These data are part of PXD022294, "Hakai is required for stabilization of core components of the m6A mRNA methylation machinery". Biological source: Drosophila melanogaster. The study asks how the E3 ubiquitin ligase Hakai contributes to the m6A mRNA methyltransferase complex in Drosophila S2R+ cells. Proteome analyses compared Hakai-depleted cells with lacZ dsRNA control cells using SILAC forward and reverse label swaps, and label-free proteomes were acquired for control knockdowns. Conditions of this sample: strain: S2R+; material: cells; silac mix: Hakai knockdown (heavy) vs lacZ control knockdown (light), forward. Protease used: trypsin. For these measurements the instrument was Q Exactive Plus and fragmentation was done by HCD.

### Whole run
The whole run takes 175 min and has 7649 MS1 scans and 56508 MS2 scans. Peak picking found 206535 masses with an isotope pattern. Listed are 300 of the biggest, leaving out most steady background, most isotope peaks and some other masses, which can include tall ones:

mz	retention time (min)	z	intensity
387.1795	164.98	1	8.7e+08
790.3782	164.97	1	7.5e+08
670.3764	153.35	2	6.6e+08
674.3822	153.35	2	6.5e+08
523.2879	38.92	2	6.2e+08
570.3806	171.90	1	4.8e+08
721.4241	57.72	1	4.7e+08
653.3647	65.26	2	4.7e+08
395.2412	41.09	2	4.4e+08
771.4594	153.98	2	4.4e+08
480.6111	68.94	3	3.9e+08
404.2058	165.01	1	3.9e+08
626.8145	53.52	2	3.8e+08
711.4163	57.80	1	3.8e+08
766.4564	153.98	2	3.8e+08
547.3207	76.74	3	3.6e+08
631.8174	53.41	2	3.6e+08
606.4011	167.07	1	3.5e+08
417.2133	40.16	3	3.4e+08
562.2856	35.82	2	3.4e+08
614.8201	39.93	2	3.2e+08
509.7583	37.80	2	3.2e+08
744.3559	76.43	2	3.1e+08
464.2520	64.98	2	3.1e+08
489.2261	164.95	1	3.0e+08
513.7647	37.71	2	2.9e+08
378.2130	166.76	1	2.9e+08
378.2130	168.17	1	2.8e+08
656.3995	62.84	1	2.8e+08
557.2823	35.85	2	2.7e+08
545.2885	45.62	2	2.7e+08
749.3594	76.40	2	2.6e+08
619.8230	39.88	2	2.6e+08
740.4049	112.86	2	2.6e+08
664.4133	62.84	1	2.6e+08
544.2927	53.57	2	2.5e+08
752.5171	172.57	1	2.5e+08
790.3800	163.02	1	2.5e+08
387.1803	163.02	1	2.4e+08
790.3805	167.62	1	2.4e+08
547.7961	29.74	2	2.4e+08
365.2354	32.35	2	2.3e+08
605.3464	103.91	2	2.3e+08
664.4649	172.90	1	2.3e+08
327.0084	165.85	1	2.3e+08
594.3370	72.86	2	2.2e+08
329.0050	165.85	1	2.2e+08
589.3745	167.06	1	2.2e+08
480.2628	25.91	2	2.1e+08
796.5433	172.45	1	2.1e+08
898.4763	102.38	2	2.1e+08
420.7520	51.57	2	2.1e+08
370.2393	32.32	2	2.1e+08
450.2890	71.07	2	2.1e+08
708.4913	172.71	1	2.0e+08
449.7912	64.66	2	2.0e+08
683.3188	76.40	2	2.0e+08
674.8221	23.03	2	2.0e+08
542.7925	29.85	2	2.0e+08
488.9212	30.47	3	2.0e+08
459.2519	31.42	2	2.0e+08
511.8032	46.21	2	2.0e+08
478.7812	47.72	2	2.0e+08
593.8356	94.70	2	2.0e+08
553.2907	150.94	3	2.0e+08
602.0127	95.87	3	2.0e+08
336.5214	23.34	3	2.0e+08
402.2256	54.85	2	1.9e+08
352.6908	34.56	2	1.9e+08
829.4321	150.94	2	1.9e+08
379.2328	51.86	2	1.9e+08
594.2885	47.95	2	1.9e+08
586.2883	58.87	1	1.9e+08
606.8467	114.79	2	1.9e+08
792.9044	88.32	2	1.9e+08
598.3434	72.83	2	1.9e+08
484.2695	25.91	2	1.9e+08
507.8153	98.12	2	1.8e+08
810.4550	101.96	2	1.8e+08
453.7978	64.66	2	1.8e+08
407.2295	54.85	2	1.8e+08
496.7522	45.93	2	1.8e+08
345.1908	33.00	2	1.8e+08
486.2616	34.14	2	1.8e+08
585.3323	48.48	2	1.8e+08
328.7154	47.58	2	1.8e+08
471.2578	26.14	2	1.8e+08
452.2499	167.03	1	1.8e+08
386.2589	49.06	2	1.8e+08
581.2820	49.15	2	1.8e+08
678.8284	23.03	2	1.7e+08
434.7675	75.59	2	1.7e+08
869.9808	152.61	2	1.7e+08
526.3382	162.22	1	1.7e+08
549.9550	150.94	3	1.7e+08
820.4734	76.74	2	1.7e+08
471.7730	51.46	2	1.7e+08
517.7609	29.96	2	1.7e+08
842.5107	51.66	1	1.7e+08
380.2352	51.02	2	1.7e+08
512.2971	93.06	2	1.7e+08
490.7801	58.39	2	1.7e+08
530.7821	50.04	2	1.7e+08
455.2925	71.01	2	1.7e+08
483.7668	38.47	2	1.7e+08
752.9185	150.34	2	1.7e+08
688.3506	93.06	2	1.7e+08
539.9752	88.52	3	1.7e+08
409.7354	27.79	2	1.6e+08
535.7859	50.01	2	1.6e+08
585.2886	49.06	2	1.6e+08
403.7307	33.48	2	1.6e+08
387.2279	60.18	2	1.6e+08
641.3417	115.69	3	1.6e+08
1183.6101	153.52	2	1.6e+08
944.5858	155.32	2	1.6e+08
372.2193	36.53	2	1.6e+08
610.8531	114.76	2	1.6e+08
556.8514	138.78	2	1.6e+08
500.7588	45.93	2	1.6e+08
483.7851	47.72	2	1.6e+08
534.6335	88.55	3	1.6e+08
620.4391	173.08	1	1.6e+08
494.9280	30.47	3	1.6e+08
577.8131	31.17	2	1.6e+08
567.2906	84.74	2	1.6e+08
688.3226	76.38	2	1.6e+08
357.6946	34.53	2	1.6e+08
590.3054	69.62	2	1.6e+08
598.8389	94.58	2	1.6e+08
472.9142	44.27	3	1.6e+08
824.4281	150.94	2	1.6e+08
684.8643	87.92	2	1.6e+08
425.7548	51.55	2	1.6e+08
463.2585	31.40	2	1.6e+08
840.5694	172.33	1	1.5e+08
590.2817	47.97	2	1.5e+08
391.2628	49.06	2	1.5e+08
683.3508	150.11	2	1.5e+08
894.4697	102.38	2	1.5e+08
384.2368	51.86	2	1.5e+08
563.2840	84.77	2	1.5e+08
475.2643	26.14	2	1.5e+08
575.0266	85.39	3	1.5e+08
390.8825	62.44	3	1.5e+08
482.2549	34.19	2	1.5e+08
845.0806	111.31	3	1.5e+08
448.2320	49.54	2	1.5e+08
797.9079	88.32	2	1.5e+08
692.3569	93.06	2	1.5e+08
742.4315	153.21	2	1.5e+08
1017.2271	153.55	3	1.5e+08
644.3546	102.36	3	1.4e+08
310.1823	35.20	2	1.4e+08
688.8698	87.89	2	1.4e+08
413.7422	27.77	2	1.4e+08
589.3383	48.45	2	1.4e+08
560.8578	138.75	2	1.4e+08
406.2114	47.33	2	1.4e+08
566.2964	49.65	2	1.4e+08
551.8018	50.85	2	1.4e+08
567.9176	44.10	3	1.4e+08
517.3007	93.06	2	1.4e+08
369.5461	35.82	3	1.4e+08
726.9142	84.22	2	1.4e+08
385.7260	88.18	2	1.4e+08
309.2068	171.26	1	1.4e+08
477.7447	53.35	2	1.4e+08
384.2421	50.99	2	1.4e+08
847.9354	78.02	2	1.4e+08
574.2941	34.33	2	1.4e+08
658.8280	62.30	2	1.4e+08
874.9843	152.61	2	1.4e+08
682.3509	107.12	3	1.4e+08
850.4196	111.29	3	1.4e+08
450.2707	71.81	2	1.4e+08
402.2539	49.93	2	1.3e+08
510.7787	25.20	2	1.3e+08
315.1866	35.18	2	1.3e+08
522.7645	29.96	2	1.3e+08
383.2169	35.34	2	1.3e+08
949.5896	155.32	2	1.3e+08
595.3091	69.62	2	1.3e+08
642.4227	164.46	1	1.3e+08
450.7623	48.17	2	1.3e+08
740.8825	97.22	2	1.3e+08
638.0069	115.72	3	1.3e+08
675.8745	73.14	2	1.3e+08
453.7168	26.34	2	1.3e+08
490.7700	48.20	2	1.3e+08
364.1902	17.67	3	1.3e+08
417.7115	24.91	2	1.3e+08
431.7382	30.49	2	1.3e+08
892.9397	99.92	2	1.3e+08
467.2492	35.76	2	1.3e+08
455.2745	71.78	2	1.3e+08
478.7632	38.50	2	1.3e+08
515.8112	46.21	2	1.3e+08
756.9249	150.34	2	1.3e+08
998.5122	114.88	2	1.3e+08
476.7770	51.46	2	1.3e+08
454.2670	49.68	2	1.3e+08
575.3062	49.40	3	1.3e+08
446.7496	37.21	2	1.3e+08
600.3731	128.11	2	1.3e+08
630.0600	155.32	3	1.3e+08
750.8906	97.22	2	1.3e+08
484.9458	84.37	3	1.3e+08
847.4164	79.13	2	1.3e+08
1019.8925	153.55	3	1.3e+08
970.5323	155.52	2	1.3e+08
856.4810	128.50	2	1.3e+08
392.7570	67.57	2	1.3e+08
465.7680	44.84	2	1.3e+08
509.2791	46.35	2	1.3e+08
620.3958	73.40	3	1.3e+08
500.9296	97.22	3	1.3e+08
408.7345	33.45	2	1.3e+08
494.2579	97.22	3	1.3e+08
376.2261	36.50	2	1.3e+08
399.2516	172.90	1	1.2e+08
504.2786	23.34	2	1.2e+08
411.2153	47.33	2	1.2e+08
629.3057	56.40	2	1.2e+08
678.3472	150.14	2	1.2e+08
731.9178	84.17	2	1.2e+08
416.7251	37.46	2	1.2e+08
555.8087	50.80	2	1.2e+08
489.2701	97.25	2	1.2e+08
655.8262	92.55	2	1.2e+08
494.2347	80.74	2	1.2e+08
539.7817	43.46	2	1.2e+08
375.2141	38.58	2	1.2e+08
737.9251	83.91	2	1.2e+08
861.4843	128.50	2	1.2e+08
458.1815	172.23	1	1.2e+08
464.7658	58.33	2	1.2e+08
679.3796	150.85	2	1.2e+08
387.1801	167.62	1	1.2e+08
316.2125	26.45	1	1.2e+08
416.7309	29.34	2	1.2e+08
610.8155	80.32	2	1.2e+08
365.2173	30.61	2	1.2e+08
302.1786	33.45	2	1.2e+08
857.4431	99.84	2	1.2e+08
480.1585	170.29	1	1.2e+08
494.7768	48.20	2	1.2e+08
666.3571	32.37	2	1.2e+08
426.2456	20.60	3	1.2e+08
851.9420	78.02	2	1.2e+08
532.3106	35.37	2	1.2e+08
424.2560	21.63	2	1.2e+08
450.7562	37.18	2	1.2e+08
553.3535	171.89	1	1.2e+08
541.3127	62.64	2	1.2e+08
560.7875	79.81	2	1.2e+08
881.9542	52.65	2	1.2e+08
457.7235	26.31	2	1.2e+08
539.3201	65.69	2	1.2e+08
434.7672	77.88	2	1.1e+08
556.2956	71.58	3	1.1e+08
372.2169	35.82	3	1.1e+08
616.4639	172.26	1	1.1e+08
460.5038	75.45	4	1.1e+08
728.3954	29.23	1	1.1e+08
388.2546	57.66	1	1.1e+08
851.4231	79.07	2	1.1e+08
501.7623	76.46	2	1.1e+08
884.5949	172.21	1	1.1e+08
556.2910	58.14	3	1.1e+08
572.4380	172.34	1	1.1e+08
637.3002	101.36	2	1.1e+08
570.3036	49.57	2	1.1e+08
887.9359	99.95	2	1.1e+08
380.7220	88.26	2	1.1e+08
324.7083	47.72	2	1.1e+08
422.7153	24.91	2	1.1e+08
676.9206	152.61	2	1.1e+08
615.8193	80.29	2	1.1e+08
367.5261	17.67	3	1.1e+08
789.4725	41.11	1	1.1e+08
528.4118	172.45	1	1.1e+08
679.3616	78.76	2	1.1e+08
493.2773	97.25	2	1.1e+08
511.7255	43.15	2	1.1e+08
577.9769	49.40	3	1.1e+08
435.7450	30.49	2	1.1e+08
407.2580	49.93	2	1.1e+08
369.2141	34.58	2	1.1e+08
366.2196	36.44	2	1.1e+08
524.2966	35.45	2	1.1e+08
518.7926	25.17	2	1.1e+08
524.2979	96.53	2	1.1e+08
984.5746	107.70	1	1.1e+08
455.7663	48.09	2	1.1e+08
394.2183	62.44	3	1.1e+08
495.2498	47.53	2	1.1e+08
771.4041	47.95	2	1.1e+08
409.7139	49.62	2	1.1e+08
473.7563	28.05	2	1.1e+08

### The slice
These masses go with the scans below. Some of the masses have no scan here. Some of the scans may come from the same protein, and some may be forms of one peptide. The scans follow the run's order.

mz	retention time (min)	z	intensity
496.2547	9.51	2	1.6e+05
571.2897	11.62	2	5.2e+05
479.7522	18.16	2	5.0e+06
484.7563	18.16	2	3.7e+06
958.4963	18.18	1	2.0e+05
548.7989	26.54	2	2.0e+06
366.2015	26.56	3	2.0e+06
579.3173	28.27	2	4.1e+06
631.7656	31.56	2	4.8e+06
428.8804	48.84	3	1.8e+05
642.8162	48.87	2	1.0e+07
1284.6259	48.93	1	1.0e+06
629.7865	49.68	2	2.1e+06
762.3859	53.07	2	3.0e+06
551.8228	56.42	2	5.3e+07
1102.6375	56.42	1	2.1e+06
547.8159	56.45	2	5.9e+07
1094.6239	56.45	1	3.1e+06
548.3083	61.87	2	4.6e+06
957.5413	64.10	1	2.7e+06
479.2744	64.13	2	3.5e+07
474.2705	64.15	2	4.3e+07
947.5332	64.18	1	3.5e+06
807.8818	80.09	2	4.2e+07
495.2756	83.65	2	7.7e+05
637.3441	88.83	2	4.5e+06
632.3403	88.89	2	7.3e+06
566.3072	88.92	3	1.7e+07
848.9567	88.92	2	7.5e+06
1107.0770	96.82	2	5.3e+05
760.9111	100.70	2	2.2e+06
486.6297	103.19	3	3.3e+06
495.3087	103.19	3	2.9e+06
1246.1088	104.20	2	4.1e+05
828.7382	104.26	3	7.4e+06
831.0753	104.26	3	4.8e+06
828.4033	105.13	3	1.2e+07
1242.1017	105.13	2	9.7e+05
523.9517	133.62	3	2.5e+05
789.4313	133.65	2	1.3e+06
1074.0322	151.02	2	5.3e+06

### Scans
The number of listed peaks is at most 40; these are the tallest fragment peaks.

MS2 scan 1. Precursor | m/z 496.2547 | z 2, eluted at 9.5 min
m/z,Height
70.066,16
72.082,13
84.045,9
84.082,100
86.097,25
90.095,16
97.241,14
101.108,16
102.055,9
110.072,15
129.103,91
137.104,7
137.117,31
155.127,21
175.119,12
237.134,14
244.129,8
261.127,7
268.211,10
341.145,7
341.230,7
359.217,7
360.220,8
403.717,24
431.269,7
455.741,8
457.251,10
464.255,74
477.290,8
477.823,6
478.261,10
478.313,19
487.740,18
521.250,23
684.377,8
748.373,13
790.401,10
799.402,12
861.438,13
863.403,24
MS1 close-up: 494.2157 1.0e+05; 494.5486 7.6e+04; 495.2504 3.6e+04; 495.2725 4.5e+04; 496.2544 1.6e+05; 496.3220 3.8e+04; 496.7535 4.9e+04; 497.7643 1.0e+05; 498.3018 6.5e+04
Peak labels:
175.119  y1
521.250  y4
261.127  y4^2
748.373  y6
863.403  y7
244.129  b2
457.251  y4-64
684.377  y6-64
799.402  y7-64
341.145  b3-17
101.108  a1
464.255  prec-64^2
487.740  prec-17^2
84.045  immonium Q-17
84.082  immonium K-17
86.097  immonium L/I
Best match: KDNIAM(+15.99)QR
ID confidence: 99%

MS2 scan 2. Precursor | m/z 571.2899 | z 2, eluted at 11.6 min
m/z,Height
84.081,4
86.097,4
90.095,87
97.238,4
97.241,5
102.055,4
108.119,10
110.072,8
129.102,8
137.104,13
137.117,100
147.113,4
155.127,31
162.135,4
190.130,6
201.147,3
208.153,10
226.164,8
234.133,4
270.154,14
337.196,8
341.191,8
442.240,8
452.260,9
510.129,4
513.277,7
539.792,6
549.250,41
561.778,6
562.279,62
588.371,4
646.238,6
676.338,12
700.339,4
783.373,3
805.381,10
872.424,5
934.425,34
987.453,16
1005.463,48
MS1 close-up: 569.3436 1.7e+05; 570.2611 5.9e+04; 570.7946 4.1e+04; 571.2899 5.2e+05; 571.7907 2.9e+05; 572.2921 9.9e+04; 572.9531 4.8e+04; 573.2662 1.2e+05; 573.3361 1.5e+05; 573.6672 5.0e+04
Peak labels:
155.127  y1
270.154  y2
341.191  y3
442.240  y4
513.277  y5
676.338  y6
805.381  y7
934.425  y8
1005.463  y9
208.153  b2
337.196  b3
700.339  b6
872.424  b8
987.453  b9
137.117  y1-18
783.373  b7-18
562.279  prec-18^2
102.055  immonium E
Best match: K(+8.01)AEEYATADK(+8.01)
ID confidence: 99%

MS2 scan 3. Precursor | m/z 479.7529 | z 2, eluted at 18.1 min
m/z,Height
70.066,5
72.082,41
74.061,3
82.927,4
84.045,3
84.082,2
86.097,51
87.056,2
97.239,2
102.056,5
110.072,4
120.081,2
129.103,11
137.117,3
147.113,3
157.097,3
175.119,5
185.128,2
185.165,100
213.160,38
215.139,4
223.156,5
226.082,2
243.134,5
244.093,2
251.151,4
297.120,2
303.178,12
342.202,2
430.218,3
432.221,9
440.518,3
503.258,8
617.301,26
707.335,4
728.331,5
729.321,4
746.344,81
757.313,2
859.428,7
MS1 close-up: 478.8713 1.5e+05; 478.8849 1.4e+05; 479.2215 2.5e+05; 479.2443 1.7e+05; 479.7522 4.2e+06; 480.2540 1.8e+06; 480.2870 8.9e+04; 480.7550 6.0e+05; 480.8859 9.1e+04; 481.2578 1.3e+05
Peak labels:
175.119  y1
303.178  y3
432.221  y4
503.258  y5
617.301  y6
746.344  y7
859.428  y8
430.218  y8^2
213.160  b2
342.202  b3
728.331  y7-18
729.321  y7-17
185.165  a2
215.139  internal-IE-28
226.082  internal-EN-18
243.134  internal-IE
244.093  internal-EN
72.082  immonium V
84.045  immonium E-18
86.097  immonium L/I
87.056  immonium N
102.056  immonium E
Best match: VIENAEGAR
ID confidence: 99%

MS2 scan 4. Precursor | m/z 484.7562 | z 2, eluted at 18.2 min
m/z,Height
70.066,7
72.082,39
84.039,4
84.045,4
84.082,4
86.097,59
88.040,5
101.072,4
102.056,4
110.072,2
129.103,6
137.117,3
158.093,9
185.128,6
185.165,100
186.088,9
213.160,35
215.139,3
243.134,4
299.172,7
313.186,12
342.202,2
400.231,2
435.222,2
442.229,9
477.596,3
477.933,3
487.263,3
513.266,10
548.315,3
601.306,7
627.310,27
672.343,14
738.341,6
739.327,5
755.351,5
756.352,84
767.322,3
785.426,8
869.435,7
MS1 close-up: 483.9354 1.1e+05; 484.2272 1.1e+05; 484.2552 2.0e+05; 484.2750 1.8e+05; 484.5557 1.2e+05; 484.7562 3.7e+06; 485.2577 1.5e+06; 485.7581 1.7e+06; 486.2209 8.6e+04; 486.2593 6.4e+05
Relative to scan 3, this peptide measures about 10.01 Da heavier. Recurring here: that scan's b2 and b3. Moved by the same mass: that scan's y1 to 185.128, y3 to 313.186, y4 to 442.229, y5 to 513.266, y6 to 627.310.
Peak labels:
185.128  y1
313.186  y3
442.229  y4
513.266  y5
627.310  y6
756.352  y7
869.435  y8
435.222  y8^2
213.160  b2
342.202  b3
738.341  y7-18
739.327  y7-17
185.165  a2
158.093  internal-NA-28
186.088  internal-NA
215.139  internal-IE-28
243.134  internal-IE
72.082  immonium V
84.045  immonium E-18
86.097  immonium L/I
102.056  immonium E
Best match: VIENAEGAR(+10.01)
ID confidence: 99%

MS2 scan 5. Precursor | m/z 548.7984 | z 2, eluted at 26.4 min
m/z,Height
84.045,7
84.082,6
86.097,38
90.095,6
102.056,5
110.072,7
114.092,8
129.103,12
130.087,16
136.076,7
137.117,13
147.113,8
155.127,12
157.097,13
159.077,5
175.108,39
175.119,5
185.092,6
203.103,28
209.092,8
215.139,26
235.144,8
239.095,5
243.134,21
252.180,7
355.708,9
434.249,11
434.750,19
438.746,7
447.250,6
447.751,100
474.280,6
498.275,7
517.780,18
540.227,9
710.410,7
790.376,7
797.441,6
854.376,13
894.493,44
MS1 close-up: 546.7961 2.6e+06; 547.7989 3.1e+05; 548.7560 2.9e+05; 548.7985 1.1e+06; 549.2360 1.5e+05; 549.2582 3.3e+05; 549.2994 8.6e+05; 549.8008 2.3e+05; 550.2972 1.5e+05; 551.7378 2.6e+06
Peak labels:
155.127  y1
474.280  y4
710.410  y6
355.708  y6^2
797.441  y7
894.493  y8
447.751  y8^2
498.275  y9^2
203.103  b2
137.117  y1-18
438.746  y8-18^2
185.092  b2-18
175.108  a2
110.072  immonium H
Best match: TTPSHVAFTK(+8.01)
ID confidence: 99%

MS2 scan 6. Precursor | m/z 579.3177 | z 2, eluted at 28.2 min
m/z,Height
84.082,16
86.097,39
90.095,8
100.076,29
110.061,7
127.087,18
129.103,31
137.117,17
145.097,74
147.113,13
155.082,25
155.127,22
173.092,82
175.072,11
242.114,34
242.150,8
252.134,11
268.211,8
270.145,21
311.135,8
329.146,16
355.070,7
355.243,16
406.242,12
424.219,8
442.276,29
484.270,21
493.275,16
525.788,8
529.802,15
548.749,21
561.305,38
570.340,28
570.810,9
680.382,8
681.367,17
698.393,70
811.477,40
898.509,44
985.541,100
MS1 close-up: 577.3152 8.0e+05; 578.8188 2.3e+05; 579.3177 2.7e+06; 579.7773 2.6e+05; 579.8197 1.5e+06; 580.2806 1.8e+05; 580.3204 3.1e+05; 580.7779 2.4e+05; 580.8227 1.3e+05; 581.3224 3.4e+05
Peak labels:
155.127  y1
268.211  y2
355.243  y3
442.276  y4
570.340  y5
698.393  y6
811.477  y7
406.242  y7^2
898.509  y8
985.541  y9
493.275  y9^2
173.092  b2
137.117  y1-18
680.382  y6-18
681.367  y6-17
484.270  y9-18^2
155.082  b2-18
242.114  b3-18
329.146  b4-18
145.097  a2
175.072  internal-SS
242.150  internal-LQ
86.097  immonium L/I
Best match: ATSSLQQSSLK(+8.01)
ID confidence: 99%

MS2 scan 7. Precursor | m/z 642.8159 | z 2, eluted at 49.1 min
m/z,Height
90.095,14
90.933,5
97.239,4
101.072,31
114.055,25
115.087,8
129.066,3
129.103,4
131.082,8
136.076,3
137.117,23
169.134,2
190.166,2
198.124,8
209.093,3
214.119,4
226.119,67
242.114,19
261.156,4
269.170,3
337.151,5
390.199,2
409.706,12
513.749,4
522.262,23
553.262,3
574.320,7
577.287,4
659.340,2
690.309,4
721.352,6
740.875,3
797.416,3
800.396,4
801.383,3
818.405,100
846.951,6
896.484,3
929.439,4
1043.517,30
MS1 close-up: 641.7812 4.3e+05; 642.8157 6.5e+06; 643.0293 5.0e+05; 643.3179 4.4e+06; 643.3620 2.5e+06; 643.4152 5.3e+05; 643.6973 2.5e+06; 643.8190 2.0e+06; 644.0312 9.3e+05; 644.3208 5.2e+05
Peak labels:
261.156  y2
390.199  y3
553.262  y4
721.352  y6
818.405  y7
409.706  y7^2
1043.517  y9
522.262  y9^2
114.055  b1
242.114  b2
129.103  y1-18
800.396  y7-18
801.383  y7-17
929.439  y8-17
513.749  y9-17^2
577.287  y10-18^2
214.119  a2
198.124  internal-QP-28
226.119  internal-QP
101.072  immonium Q
136.076  immonium Y
Best match: (+42.01)-AQPQPPAYENK
ID confidence: 99%

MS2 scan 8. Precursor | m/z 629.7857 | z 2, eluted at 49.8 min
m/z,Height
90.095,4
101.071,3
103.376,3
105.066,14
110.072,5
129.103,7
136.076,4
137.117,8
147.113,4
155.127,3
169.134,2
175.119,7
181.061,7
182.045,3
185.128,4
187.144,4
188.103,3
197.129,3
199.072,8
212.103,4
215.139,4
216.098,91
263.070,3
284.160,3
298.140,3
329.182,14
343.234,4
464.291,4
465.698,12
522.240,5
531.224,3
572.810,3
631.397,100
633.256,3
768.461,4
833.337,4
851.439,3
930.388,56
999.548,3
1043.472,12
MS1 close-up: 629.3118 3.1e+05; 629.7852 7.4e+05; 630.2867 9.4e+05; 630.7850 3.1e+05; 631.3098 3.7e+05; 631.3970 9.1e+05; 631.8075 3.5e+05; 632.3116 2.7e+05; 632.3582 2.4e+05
Peak labels:
147.113  y1
633.256  y4
833.337  y6
930.388  y7
465.698  y7^2
1043.472  y8
522.240  y8^2
216.098  b2
329.182  b3
129.103  y1-18
199.072  b2-17
188.103  a2
298.140  internal-PAE
101.071  immonium Q
Best match: SQLPAEEC(+125.05)EK
ID confidence: 99%

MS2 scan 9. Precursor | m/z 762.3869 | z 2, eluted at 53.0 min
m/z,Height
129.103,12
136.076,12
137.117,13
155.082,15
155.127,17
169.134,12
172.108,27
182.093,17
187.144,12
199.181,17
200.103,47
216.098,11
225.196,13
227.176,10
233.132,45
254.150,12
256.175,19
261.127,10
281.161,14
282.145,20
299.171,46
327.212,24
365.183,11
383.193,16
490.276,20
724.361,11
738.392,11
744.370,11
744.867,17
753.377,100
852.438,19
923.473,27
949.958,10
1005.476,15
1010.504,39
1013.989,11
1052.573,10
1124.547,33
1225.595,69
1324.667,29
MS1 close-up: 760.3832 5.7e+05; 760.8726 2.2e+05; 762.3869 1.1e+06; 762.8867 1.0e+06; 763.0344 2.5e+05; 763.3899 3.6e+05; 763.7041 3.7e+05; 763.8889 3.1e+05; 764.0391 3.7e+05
Peak labels:
155.127  y1
256.175  y2
327.212  y3
490.276  y4
738.392  y6
852.438  y7
923.473  y8
1010.504  y9
1124.547  y10
1225.595  y11
1324.667  y12
200.103  b2
299.171  b3
137.117  y1-18
182.093  b2-18
281.161  b3-18
282.145  b3-17
383.193  b4-17
172.108  a2
753.377  prec-18^2
216.098  internal-TN
136.076  immonium Y
Best match: QAVTNSANTFYATK(+8.01)
ID confidence: 99%

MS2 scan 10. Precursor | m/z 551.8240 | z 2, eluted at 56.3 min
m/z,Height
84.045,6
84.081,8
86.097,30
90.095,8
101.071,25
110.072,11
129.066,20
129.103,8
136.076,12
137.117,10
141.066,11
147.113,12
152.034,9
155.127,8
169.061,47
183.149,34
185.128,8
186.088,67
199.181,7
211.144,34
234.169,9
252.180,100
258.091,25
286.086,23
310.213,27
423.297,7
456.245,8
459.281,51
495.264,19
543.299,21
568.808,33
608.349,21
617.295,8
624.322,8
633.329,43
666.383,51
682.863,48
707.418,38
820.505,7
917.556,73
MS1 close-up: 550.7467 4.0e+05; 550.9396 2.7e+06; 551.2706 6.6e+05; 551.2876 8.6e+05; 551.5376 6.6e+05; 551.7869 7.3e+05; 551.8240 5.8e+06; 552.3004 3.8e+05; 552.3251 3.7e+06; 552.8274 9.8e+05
Peak labels:
155.127  y1
252.180  y2
495.264  y5
608.349  y6
707.418  y7
820.505  y8
917.556  y9
459.281  y9^2
186.088  b2
137.117  y1-18
234.169  y2-18
169.061  b2-17
129.066  internal-GA
183.149  internal-PI-28
211.144  internal-PI
310.213  internal-PIV
423.297  internal-PIVL
84.045  immonium Q-17
86.097  immonium L/I
101.071  immonium Q
Best match: GQPIVLGADPK(+8.01)
ID confidence: 99%

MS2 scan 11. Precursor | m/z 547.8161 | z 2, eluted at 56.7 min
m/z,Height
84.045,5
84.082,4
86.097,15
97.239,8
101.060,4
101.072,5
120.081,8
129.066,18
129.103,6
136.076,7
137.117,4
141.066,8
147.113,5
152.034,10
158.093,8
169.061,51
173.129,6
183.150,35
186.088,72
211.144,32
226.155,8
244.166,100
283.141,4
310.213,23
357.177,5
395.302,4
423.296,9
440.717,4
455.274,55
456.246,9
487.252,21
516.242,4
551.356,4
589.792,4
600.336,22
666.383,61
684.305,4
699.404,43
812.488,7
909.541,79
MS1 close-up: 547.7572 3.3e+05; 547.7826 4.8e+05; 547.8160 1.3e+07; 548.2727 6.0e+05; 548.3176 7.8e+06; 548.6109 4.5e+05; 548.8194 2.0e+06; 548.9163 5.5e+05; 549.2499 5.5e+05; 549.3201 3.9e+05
Compared with scan 10, the neutral mass is about 8.02 Da lighter. The peaks in common include that scan's b2. Shifted by that mass: scan 10's y1 to 147.113, y2 to 244.166, y5 to 487.252, y6 to 600.336, y7 to 699.404.
Peak labels:
147.113  y1
244.166  y2
487.252  y5
600.336  y6
699.404  y7
812.488  y8
909.541  y9
455.274  y9^2
186.088  b2
283.141  b3
129.103  y1-18
226.155  y2-18
169.061  b2-17
158.093  a2
129.066  internal-GA
183.150  internal-PI-28
211.144  internal-PI
310.213  internal-PIV
357.177  internal-LGAD
423.296  internal-PIVL
551.356  internal-PIVLGA
84.045  immonium Q-17
84.082  immonium K-17
86.097  immonium L/I
101.072  immonium Q
Best match: GQPIVLGADPK
ID confidence: 99%

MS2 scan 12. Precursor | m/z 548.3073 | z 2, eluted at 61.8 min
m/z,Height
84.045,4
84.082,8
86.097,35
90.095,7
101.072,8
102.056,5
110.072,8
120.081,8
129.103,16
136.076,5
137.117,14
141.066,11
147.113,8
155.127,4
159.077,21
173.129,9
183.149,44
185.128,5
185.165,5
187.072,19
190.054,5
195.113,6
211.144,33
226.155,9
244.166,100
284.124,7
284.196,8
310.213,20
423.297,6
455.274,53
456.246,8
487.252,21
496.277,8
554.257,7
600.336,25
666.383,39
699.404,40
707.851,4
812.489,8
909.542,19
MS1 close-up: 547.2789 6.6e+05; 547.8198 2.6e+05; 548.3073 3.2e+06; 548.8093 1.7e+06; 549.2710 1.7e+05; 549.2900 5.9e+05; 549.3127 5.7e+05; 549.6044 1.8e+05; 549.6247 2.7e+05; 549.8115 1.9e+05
Compared with scan 11, the neutral mass is about 0.98 Da heavier. Recurring here: scan 11's y1, y2, y5, y6, y7, y8, y9 and y9^2. Shifted by that mass: scan 11's b2 to 187.072, b3 to 284.124.
Peak labels:
147.113  y1
244.166  y2
487.252  y5
600.336  y6
699.404  y7
812.489  y8
909.542  y9
455.274  y9^2
187.072  b2
284.124  b3
496.277  b5
666.383  b7
129.103  y1-18
226.155  y2-18
159.077  a2
183.149  internal-PI-28
211.144  internal-PI
310.213  internal-PIV
423.297  internal-PIVL
84.082  immonium K-17
86.097  immonium L/I
Best match: GQ(+0.98)PIVLGADPK
ID confidence: 98%

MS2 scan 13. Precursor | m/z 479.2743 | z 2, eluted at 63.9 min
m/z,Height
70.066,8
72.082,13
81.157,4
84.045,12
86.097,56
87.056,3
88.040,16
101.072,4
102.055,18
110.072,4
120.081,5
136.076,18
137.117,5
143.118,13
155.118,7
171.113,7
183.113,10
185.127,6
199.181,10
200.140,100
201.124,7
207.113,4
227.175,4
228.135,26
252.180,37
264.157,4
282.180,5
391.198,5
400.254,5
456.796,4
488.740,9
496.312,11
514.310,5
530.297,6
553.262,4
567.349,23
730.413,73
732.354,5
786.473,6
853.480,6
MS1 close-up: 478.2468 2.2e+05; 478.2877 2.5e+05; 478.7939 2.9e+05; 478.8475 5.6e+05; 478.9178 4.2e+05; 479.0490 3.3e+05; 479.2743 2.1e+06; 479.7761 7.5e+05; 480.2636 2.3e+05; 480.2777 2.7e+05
Peak labels:
185.127  y1
282.180  y2
496.312  y4
567.349  y5
730.413  y6
228.135  b2
391.198  b3
87.056  a1
200.140  a2
70.066  immonium P
86.097  immonium L/I
136.076  immonium Y
Best match: NIYATLPR(+10.01)
ID confidence: 99%

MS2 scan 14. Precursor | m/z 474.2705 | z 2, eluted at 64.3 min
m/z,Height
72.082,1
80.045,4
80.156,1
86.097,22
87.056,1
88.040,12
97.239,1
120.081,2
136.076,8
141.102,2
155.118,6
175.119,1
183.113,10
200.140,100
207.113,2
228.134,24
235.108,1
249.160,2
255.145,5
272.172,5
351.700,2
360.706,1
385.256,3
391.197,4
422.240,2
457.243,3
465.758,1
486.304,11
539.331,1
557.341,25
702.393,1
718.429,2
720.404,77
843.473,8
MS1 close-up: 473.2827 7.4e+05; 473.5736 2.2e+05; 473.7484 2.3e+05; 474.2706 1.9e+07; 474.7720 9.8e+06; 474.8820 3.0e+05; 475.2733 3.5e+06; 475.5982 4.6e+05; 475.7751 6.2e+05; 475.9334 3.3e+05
Compared with scan 13, the neutral mass is about 10.01 Da lighter. Recurring here: that scan's b2 and b3. Shifted by that mass: scan 13's y1 to 175.119, y2 to 272.172, y4 to 486.304, y5 to 557.341, y6 to 720.404.
Peak labels:
175.119  y1
272.172  y2
385.256  y3
486.304  y4
557.341  y5
720.404  y6
360.706  y6^2
228.134  b2
391.197  b3
255.145  y2-17
539.331  y5-18
702.393  y6-18
351.700  y6-18^2
87.056  a1
200.140  a2
465.758  prec-17^2
207.113  internal-YA-28
235.108  internal-YA
86.097  immonium L/I
136.076  immonium Y
Best match: NIYATLPR
ID confidence: 99%

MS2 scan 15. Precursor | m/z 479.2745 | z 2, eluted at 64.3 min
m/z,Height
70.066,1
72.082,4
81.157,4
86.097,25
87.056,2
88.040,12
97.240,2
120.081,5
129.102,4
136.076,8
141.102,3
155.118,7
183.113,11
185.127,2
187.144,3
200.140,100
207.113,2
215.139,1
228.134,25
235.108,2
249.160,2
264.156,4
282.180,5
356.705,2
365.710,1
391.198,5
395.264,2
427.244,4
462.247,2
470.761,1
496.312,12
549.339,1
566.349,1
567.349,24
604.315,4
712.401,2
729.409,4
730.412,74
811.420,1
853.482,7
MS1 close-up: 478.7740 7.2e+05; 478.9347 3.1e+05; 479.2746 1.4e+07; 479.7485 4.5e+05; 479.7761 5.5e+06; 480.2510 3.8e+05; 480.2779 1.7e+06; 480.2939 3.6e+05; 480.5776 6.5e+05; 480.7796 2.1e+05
The same precursor as scan 13 and at about the same time. Shared peaks include that scan's b2, b3, y1, y2, y4, y5 and y6.
Peak labels:
185.127  y1
282.180  y2
395.264  y3
496.312  y4
567.349  y5
730.412  y6
365.710  y6^2
228.134  b2
391.198  b3
549.339  y5-18
712.401  y6-18
356.705  y6-18^2
87.056  a1
200.140  a2
470.761  prec-17^2
187.144  internal-TL-28
207.113  internal-YA-28
215.139  internal-TL
235.108  internal-YA
70.066  immonium P
86.097  immonium L/I
136.076  immonium Y
Best match: NIYATLPR(+10.01)
ID confidence: 99%

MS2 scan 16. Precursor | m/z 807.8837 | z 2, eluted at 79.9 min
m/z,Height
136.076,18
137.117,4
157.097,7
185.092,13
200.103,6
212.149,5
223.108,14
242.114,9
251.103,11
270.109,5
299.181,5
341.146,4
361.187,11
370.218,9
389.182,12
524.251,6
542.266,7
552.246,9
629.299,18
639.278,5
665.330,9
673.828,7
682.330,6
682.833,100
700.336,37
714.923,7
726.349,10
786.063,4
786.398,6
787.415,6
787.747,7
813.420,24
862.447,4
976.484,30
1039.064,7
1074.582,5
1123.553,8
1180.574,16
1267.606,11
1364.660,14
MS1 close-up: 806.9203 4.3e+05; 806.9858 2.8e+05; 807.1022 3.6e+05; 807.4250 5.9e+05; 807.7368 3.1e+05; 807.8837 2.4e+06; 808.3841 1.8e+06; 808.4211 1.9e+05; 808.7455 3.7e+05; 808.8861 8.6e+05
Peak labels:
212.149  y2
299.181  y3
370.218  y4
542.266  y6
629.299  y7
700.336  y8
813.420  y9
976.484  y10
1123.553  y11
1180.574  y12
1267.606  y13
1364.660  y14
682.833  y14^2
726.349  y15^2
251.103  b2
639.278  b6
137.117  y1-18
524.251  y6-18
682.330  y8-18
673.828  y14-18^2
223.108  a2
157.097  internal-SP-28
185.092  internal-SP
242.114  internal-PSG
389.182  internal-PSGF
552.246  internal-PSGFY
665.330  internal-PSGFYI
136.076  immonium Y
Best match: YSPSGFYIASGDASGK(+8.01)
ID confidence: 99%

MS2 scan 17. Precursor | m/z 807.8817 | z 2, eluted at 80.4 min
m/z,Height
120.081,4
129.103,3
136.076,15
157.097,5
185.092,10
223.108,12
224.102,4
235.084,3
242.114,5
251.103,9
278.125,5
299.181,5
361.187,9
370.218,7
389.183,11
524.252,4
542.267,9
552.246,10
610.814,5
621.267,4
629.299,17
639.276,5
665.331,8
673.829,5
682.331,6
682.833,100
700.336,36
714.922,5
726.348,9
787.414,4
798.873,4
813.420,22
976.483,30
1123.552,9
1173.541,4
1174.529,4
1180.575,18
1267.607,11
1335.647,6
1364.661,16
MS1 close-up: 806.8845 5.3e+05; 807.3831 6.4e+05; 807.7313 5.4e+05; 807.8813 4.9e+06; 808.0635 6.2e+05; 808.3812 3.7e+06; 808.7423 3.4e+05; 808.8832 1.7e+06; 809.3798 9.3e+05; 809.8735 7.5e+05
The same precursor as scan 16 and at about the same time. Shared peaks include that scan's y9, y10, y11, y12, y13, y14, y14^2 and y15^2.
Peak labels:
299.181  y3
370.218  y4
542.267  y6
629.299  y7
700.336  y8
813.420  y9
976.483  y10
1123.552  y11
1180.575  y12
1267.607  y13
1364.661  y14
682.833  y14^2
726.348  y15^2
251.103  b2
639.276  b6
524.252  y6-18
682.331  y8-18
673.829  y14-18^2
621.267  b6-18
223.108  a2
798.873  prec-18^2
157.097  internal-SP-28
185.092  internal-SP
224.102  internal-PSG-18
242.114  internal-PSG
389.183  internal-PSGF
552.246  internal-PSGFY
665.331  internal-PSGFYI
120.081  immonium F
136.076  immonium Y
Best match: YSPSGFYIASGDASGK(+8.01)
ID confidence: 99%

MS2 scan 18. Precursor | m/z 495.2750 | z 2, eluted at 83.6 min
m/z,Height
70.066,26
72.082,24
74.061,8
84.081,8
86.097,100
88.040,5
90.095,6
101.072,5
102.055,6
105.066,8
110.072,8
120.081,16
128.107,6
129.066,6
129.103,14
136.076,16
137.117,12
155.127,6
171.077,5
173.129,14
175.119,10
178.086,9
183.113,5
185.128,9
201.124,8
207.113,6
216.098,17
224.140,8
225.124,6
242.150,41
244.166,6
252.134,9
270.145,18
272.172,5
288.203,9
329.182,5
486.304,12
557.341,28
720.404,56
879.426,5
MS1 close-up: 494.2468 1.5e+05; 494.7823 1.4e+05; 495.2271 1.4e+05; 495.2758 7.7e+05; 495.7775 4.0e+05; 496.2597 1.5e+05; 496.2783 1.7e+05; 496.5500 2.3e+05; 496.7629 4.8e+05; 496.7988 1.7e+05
Compared with scan 14, the neutral mass is about 42.01 Da heavier. Recurring here: that scan's y1, y2, y4, y5 and y6. Shifted by that mass: scan 14's b2 to 270.145.
Peak labels:
175.119  y1
272.172  y2
486.304  y4
557.341  y5
720.404  y6
270.145  b2
252.134  b2-18
129.066  a1
242.150  a2
70.066  immonium P
74.061  immonium T
86.097  immonium L/I
136.076  immonium Y
Best match: (+42.01)-NIYATLPR
ID confidence: 75%

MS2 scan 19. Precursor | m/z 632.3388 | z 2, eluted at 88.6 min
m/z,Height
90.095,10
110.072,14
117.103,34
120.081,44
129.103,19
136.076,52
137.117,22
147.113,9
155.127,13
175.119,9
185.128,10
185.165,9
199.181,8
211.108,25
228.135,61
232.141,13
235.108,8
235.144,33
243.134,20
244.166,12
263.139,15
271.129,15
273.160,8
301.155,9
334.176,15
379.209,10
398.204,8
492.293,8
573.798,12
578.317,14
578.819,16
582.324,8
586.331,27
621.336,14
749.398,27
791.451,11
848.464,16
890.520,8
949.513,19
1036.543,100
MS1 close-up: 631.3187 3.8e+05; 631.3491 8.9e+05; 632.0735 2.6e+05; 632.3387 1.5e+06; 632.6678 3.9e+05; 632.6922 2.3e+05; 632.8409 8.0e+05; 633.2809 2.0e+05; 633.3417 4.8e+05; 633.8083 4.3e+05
Peak labels:
175.119  y1
232.141  y2
379.209  y3
492.293  y4
621.336  y5
749.398  y6
848.464  y7
949.513  y8
1036.543  y9
228.135  b2
573.798  y10-18^2
211.108  b2-17
398.204  b4-18
243.134  internal-EL
120.081  immonium F
Best match: VQSTVQELFGR
ID confidence: 99%

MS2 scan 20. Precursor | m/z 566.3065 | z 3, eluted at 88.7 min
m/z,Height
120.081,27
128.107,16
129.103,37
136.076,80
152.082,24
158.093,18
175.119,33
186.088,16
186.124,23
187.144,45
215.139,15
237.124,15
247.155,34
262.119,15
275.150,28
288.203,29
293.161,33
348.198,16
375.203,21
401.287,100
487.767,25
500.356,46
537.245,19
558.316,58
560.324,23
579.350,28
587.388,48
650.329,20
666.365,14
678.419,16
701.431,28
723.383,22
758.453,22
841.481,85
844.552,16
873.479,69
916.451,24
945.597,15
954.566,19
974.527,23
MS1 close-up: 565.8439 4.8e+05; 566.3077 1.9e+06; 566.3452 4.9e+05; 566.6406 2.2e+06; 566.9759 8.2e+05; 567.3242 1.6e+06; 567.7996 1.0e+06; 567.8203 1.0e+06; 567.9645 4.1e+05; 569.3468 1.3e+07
Peak labels:
175.119  y1
288.203  y2
401.287  y3
500.356  y4
587.388  y5
701.431  y6
758.453  y7
873.479  y8
974.527  y9
487.767  y9^2
186.124  b2
560.324  b5
723.383  b6
158.093  y1-17
262.119  internal-NF
375.203  internal-NFL
120.081  immonium F
136.076  immonium Y
Best match: GKNFLYTN(+0.98)GNSVIIR
ID confidence: 99%

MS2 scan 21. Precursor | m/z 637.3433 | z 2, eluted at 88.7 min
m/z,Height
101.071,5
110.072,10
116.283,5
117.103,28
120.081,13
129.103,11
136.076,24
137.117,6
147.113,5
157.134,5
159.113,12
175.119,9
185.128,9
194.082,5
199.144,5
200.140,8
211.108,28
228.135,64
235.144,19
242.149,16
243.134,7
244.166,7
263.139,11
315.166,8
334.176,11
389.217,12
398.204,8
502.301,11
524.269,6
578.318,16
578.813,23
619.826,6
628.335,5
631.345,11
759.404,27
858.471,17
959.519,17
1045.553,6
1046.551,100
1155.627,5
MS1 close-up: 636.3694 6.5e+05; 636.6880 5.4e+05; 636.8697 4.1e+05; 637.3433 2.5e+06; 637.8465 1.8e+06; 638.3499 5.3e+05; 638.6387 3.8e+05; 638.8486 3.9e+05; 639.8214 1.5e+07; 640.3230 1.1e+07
Relative to scan 19, the neutral mass is about 10.01 Da heavier. Recurring here: scan 19's b2. Shifted by that mass: that scan's y1 to 185.128, y2 to 242.149, y3 to 389.217, y4 to 502.301, y5 to 631.345.
Peak labels:
185.128  y1
242.149  y2
389.217  y3
502.301  y4
631.345  y5
759.404  y6
858.471  y7
959.519  y8
1046.551  y9
228.135  b2
315.166  b3
211.108  b2-17
398.204  b4-18
200.140  a2
628.335  prec-18^2
243.134  internal-EL
101.071  immonium Q
120.081  immonium F
Best match: VQSTVQELFGR(+10.01)
ID confidence: 99%

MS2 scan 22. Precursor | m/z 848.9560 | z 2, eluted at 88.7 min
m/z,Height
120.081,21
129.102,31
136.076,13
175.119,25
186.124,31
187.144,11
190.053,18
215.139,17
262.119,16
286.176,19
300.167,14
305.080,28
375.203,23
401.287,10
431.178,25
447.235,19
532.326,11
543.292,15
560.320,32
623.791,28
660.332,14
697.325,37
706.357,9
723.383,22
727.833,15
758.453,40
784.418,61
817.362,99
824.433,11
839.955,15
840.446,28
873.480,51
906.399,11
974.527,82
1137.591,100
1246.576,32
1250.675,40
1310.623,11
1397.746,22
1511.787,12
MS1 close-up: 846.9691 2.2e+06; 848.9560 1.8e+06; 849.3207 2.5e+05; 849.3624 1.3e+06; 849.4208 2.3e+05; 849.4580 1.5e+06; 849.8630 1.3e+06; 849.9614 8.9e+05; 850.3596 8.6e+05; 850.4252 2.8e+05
Same neutral mass as scan 20, at another charge and at about the same time. Recurring here: scan 20's b2, b5, b6, y1, y3, y7, y8 and y9.
Peak labels:
175.119  y1
401.287  y3
758.453  y7
873.480  y8
974.527  y9
1137.591  y10
1250.675  y11
1397.746  y12
1511.787  y13
186.124  b2
300.167  b3
447.235  b4
560.320  b5
723.383  b6
824.433  b7
543.292  b5-17
706.357  b6-17
532.326  a5
839.955  prec-18^2
840.446  prec-17^2
262.119  internal-NF
375.203  internal-NFL
120.081  immonium F
136.076  immonium Y
Best match: GKNFLYTN(+0.98)GNSVIIR
ID confidence: 99%

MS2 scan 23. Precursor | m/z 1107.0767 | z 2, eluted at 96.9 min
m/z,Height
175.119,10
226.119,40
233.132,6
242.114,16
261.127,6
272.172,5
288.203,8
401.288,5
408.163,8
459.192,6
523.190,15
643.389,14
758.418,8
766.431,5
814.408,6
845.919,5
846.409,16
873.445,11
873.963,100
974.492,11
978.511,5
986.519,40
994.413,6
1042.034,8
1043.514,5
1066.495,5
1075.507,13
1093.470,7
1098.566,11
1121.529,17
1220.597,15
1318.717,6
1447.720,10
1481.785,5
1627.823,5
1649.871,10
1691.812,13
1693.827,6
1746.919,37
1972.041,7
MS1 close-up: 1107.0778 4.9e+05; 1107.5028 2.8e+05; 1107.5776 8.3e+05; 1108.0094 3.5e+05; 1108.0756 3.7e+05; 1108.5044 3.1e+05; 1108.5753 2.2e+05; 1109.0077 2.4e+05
Against scan 7, this peptide measures about 928.52 Da heavier. Shared peaks include that scan's b2. Moved by the same mass, divided by the ion's charge: that scan's y3 to 1318.717 (y11 here), y4 to 1481.785 (y12 here), y6 to 1649.871 (y14 here), y7 to 1746.919 (y15 here), y7^2 to 873.963 (y15^2 here).
Peak labels:
175.119  y1
272.172  y2
1318.717  y11
1481.785  y12
1649.871  y14
1746.919  y15
873.963  y15^2
1972.041  y17
986.519  y17^2
242.114  b2
1042.034  y18-17^2
1098.566  prec-17^2
226.119  internal-QP
Best match: (+42.01)-AQPQPPAYENKNIYATLPR
ID confidence: 90%

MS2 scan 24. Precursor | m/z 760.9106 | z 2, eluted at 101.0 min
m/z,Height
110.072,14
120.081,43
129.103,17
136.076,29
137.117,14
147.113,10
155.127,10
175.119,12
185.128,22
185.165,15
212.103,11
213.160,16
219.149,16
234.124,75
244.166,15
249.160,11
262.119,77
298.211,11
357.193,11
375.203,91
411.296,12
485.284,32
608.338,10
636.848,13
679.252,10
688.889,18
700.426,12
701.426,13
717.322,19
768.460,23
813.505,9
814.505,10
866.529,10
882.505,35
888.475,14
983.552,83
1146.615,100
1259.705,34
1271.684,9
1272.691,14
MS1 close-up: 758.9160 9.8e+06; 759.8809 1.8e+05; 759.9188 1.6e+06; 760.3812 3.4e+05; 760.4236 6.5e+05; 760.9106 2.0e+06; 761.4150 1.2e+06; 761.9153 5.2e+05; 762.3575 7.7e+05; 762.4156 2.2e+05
Peak labels:
185.128  y1
298.211  y2
411.296  y3
768.460  y7
882.505  y8
983.552  y9
1146.615  y10
1259.705  y11
262.119  b2
375.203  b3
357.193  b3-18
234.124  a2
185.165  internal-VI-28
213.160  internal-VI
120.081  immonium F
136.076  immonium Y
Best match: NFLYTNGNSVIIR(+10.01)
ID confidence: 99%

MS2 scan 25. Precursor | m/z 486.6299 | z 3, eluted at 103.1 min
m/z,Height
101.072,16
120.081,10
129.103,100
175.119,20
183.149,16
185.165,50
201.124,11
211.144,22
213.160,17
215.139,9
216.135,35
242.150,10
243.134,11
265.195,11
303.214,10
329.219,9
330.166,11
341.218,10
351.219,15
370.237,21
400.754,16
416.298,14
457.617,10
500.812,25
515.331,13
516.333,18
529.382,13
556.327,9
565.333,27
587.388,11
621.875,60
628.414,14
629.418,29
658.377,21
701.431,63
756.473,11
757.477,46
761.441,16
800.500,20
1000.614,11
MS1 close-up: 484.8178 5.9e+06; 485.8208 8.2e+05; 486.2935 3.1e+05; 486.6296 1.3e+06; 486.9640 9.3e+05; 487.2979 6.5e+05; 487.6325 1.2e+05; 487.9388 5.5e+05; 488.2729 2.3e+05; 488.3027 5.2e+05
Peak labels:
175.119  y1
303.214  y2
416.298  y3
529.382  y4
265.195  y4^2
701.431  y6
351.219  y6^2
800.500  y7
400.754  y7^2
1000.614  y9
500.812  y9^2
565.333  y10^2
621.875  y11^2
457.617  y12^3
216.135  b2
329.219  b3
658.377  b6
556.327  y10-18^2
185.165  internal-LV-28
201.124  internal-SL
213.160  internal-LV
215.139  internal-LE-28
243.134  internal-LE
330.166  internal-LES
Best match: SKLESLVGDLIKR
ID confidence: 99%

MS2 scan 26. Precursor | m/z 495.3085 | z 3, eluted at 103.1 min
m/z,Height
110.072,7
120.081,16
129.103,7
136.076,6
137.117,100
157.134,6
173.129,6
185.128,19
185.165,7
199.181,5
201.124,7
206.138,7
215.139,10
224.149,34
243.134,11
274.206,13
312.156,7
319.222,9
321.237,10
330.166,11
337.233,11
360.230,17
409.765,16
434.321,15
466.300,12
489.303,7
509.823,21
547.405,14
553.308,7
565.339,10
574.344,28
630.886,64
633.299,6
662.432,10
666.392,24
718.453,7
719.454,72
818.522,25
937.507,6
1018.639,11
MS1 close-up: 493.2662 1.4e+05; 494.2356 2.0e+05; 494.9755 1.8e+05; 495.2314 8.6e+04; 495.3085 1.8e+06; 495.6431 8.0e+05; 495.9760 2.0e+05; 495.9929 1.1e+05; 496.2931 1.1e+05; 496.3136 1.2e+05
Peak labels:
185.128  y1
321.237  y2
434.321  y3
547.405  y4
274.206  y4^2
662.432  y5
719.454  y6
360.230  y6^2
818.522  y7
409.765  y7^2
1018.639  y9
509.823  y9^2
574.344  y10^2
630.886  y11^2
224.149  b2
337.233  b3
553.308  b5
666.392  b6
937.507  b9
565.339  y10-18^2
206.138  b2-18
319.222  b3-18
489.303  prec-18^3
173.129  internal-SL-28
201.124  internal-SL
215.139  internal-LE-28
243.134  internal-LE
312.156  internal-LES-18
330.166  internal-LES
Best match: SK(+8.01)LESLVGDLIK(+8.01)R(+10.01)
ID confidence: 99%

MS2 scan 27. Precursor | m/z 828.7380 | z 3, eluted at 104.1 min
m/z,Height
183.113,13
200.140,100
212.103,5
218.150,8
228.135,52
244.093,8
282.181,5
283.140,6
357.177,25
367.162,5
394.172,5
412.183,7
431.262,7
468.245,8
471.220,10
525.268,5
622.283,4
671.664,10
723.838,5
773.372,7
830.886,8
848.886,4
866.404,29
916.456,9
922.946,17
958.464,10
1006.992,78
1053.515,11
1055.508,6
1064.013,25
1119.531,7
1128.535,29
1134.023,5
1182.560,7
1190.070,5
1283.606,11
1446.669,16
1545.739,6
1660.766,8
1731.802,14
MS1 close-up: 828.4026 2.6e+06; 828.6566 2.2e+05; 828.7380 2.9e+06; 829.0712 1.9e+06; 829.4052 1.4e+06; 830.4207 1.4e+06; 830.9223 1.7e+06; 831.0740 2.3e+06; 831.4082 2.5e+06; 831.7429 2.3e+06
Peak labels:
218.150  y2
431.262  y4
916.456  y8
1053.515  y9
1182.560  y10
1283.606  y11
1446.669  y12
723.838  y12^2
1545.739  y13
773.372  y13^2
1660.766  y14
830.886  y14^2
1731.802  y15
866.404  y15^2
922.946  y16^2
958.464  y17^2
1006.992  y18^2
1064.013  y19^2
1128.535  y20^2
228.135  b2
357.177  b3
471.220  b4
1055.508  y19-17^2
1119.531  y20-18^2
622.283  b6-17
200.140  a2
212.103  internal-NP
244.093  internal-EN
282.181  internal-PAI
283.140  internal-NPA
412.183  internal-ENPA
468.245  internal-PAIAD
Best match: NIENPAIADVYTEHSC(+125.05)AVNVAK picked at isotope +1
ID confidence: 99%

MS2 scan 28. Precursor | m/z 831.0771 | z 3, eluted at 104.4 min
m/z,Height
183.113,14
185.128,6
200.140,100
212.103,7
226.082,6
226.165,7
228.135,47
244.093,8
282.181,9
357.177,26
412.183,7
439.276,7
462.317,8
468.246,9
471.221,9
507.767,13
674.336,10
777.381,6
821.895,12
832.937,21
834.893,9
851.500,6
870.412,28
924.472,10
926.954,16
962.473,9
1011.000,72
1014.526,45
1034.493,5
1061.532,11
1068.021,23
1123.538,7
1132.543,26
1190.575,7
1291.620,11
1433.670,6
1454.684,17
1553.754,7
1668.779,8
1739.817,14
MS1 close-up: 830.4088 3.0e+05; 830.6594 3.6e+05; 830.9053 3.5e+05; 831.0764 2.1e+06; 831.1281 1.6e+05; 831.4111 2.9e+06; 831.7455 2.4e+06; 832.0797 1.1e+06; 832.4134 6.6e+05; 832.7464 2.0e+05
Peak labels:
226.165  y2
439.276  y4
924.472  y8
1061.532  y9
1190.575  y10
1291.620  y11
1454.684  y12
1553.754  y13
777.381  y13^2
1668.779  y14
834.893  y14^2
1739.817  y15
870.412  y15^2
926.954  y16^2
962.473  y17^2
1011.000  y18^2
1068.021  y19^2
1132.543  y20^2
228.135  b2
357.177  b3
471.221  b4
1123.538  y20-18^2
200.140  a2
185.128  internal-AI
212.103  internal-NP
226.082  internal-EN-18
244.093  internal-EN
282.181  internal-PAI
412.183  internal-ENPA
468.246  internal-PAIAD
Best match: NIENPAIADVYTEHSC(+125.05)AVNVAK(+8.01)
ID confidence: 99%

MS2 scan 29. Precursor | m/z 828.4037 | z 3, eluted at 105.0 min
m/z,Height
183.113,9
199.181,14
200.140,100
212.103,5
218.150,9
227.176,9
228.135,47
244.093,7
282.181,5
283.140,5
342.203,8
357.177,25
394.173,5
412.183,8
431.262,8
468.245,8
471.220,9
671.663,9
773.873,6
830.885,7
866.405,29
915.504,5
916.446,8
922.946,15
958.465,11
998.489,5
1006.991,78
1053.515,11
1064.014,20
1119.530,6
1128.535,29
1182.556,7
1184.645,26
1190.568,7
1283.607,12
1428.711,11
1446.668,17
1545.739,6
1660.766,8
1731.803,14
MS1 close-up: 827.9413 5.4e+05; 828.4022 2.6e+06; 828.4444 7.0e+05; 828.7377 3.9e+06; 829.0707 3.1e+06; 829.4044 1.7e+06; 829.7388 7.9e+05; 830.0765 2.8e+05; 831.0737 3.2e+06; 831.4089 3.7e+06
Compared with scan 28, this peptide measures about 8.02 Da lighter. Shared peaks include scan 28's b2, b3 and b4. Moved by the same mass: that scan's y2 to 218.150, y4 to 431.262, y9 to 1053.515, y10 to 1182.556, y11 to 1283.607.
Peak labels:
218.150  y2
431.262  y4
1053.515  y9
1182.556  y10
1283.607  y11
1446.668  y12
1545.739  y13
1660.766  y14
830.885  y14^2
1731.803  y15
866.405  y15^2
922.946  y16^2
958.465  y17^2
1006.991  y18^2
1064.014  y19^2
1128.535  y20^2
228.135  b2
357.177  b3
471.220  b4
1119.530  y20-18^2
200.140  a2
212.103  internal-NP
244.093  internal-EN
282.181  internal-PAI
283.140  internal-NPA
412.183  internal-ENPA
468.245  internal-PAIAD
Best match: NIENPAIADVYTEHSC(+125.05)AVNVAK
ID confidence: 99%

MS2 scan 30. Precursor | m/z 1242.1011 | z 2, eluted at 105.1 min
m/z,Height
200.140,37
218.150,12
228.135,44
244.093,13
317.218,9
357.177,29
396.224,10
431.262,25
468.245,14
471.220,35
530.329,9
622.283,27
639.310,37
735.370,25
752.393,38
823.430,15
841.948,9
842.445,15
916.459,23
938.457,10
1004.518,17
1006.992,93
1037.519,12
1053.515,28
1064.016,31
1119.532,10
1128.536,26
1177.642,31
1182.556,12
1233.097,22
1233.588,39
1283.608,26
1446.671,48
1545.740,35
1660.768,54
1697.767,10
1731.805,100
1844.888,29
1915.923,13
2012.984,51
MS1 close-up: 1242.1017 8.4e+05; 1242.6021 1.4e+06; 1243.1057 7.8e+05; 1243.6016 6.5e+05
The same neutral mass as scan 29, at another charge and at about the same time. The peaks in common include scan 29's y11, y12, y13, y14, y15, y18^2, y19^2 and y20^2.
Peak labels:
218.150  y2
317.218  y3
431.262  y4
530.329  y5
916.459  y8
1053.515  y9
1182.556  y10
1283.608  y11
1446.671  y12
1545.740  y13
1660.768  y14
1731.805  y15
1844.888  y16
1915.923  y17
2012.984  y18
1006.992  y18^2
1064.016  y19^2
1128.536  y20^2
228.135  b2
357.177  b3
471.220  b4
639.310  b6
752.393  b7
823.430  b8
938.457  b9
1037.519  b10
1119.532  y20-18^2
622.283  b6-17
735.370  b7-17
200.140  a2
1233.097  prec-18^2
1233.588  prec-17^2
244.093  internal-EN
396.224  internal-NPAI
468.245  internal-PAIAD
Best match: NIENPAIADVYTEHSC(+125.05)AVNVAK
ID confidence: 99%

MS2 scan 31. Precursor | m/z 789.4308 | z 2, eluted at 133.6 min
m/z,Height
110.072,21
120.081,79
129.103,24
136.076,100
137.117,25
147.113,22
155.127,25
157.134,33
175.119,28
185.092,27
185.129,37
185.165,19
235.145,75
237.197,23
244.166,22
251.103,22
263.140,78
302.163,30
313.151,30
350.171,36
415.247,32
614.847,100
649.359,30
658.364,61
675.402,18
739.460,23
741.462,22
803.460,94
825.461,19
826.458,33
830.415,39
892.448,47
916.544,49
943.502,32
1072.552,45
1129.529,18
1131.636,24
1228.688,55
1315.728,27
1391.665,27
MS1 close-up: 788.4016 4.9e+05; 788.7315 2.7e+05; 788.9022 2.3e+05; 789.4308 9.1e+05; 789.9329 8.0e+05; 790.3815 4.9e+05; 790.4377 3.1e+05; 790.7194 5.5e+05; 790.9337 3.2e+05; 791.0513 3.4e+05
Peak labels:
155.127  y1
302.163  y2
415.247  y3
675.402  y5
803.460  y7
916.544  y8
1131.636  y10
1228.688  y11
614.847  y11^2
1315.728  y12
658.364  y12^2
263.140  b2
350.171  b3
137.117  y1-18
739.460  y7-64
649.359  y12-18^2
235.145  a2
185.092  internal-SP
251.103  internal-YS
313.151  internal-PSQ
120.081  immonium F
136.076  immonium Y
Best match: VYSPSQIGAFILM(+15.99)K(+8.01)
ID confidence: 99%

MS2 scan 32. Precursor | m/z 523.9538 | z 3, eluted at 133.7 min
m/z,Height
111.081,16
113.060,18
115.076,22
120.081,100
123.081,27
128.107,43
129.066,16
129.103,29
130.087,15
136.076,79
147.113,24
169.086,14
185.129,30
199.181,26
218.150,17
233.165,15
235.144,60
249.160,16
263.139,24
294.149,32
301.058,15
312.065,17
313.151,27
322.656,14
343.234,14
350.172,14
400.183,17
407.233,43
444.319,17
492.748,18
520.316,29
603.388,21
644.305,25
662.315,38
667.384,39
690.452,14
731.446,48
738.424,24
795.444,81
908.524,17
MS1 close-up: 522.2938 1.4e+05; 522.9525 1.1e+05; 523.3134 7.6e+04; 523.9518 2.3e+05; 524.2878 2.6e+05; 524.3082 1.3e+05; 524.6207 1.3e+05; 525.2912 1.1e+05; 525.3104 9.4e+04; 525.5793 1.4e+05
Compared with scan 31, the neutral mass is about 8.01 Da lighter. The peaks in common include scan 31's b2 and b3. Moved by the same mass: scan 31's y2 to 294.149, y3 to 407.233, y5 to 667.384, y7 to 795.444, y8 to 908.524.
Peak labels:
147.113  y1
294.149  y2
407.233  y3
520.316  y4
667.384  y5
738.424  y6
795.444  y7
908.524  y8
263.139  b2
350.172  b3
662.315  b6
129.103  y1-18
130.087  y1-17
343.234  y3-64
603.388  y5-64
731.446  y7-64
644.305  b6-18
235.144  a2
129.066  internal-GA
313.151  internal-PSQ
400.183  internal-SPSQ
120.081  immonium F
136.076  immonium Y
Best match: VYSPSQIGAFILM(+15.99)K
ID confidence: 99%

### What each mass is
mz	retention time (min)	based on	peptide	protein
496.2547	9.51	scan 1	KDNIAM(+15.99)QR	Hsc70-5
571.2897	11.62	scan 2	K(+8.01)AEEYATADK(+8.01)	Hsc70-5
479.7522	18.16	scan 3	VIENAEGAR	Hsc70-5
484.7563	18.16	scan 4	VIENAEGAR(+10.01)	Hsc70-5
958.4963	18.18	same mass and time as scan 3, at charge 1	VIENAEGAR	Hsc70-5
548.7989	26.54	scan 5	TTPSHVAFTK(+8.01)	Hsc70-5
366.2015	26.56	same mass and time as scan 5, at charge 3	TTPSHVAFTK(+8.01)	Hsc70-5
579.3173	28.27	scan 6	ATSSLQQSSLK(+8.01)	Hsc70-5
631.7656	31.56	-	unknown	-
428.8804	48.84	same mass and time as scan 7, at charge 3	(+42.01)-AQPQPPAYENK	flr
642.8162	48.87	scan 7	(+42.01)-AQPQPPAYENK	flr
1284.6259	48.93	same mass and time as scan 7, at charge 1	(+42.01)-AQPQPPAYENK	flr
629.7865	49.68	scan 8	SQLPAEEC(+125.05)EK	Hsc70-5
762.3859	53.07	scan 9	QAVTNSANTFYATK(+8.01)	Hsc70-5
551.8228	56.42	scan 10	GQPIVLGADPK(+8.01)	flr
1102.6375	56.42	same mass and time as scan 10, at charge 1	GQPIVLGADPK(+8.01)	flr
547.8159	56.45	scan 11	GQPIVLGADPK	flr
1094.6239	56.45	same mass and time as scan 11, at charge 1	GQPIVLGADPK	flr
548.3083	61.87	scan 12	GQ(+0.98)PIVLGADPK	flr
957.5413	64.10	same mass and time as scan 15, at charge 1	NIYATLPR(+10.01)	flr
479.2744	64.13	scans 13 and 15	NIYATLPR(+10.01)	flr
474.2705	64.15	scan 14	NIYATLPR	flr
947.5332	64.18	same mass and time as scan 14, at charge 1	NIYATLPR	flr
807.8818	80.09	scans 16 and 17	YSPSGFYIASGDASGK(+8.01)	flr
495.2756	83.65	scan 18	(+42.01)-NIYATLPR (uncertain)	flr, if the peptide is right
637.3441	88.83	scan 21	VQSTVQELFGR(+10.01)	Hsc70-5
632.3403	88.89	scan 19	VQSTVQELFGR	Hsc70-5
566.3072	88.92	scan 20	GKNFLYTN(+0.98)GNSVIIR	flr
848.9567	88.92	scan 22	GKNFLYTN(+0.98)GNSVIIR	flr
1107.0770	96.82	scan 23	(+42.01)-AQPQPPAYENKNIYATLPR	flr
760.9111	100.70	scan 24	NFLYTNGNSVIIR(+10.01)	flr
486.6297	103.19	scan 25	SKLESLVGDLIKR	Hsc70-5
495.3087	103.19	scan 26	SK(+8.01)LESLVGDLIK(+8.01)R(+10.01)	Hsc70-5
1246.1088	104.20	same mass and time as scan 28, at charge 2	NIENPAIADVYTEHSC(+125.05)AVNVAK(+8.01)	flr
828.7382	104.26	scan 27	NIENPAIADVYTEHSC(+125.05)AVNVAK picked at isotope +1	flr
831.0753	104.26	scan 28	NIENPAIADVYTEHSC(+125.05)AVNVAK(+8.01)	flr
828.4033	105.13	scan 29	NIENPAIADVYTEHSC(+125.05)AVNVAK	flr
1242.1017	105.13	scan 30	NIENPAIADVYTEHSC(+125.05)AVNVAK	flr
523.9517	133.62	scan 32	VYSPSQIGAFILM(+15.99)K	Hsc70-5
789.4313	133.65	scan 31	VYSPSQIGAFILM(+15.99)K(+8.01)	Hsc70-5
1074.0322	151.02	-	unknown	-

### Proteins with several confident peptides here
- Scans 1, 2, 3, 4, 5, 6, 8, 9, 19, 21, 25, 26, 31 and 32: 10 peptides of Heat shock 70 kDa protein cognate 5 (Hsc70-5, P29845). These scans cover residues 76-94, 107-120, 160-173, 300-307, 349-361, 395-405, 564-573, 601-610 and 636-646 of its 686 residues.
- Scans 7, 10, 11, 12, 13, 14, 15, 16, 17, 20, 22, 23, 24, 27, 28, 29 and 30: 8 peptides of Actin-interacting protein 1 (flr, Q9VU68). These scans cover residues 2-20 and 24-87 of its 608 residues. Scan 18 may belong here too.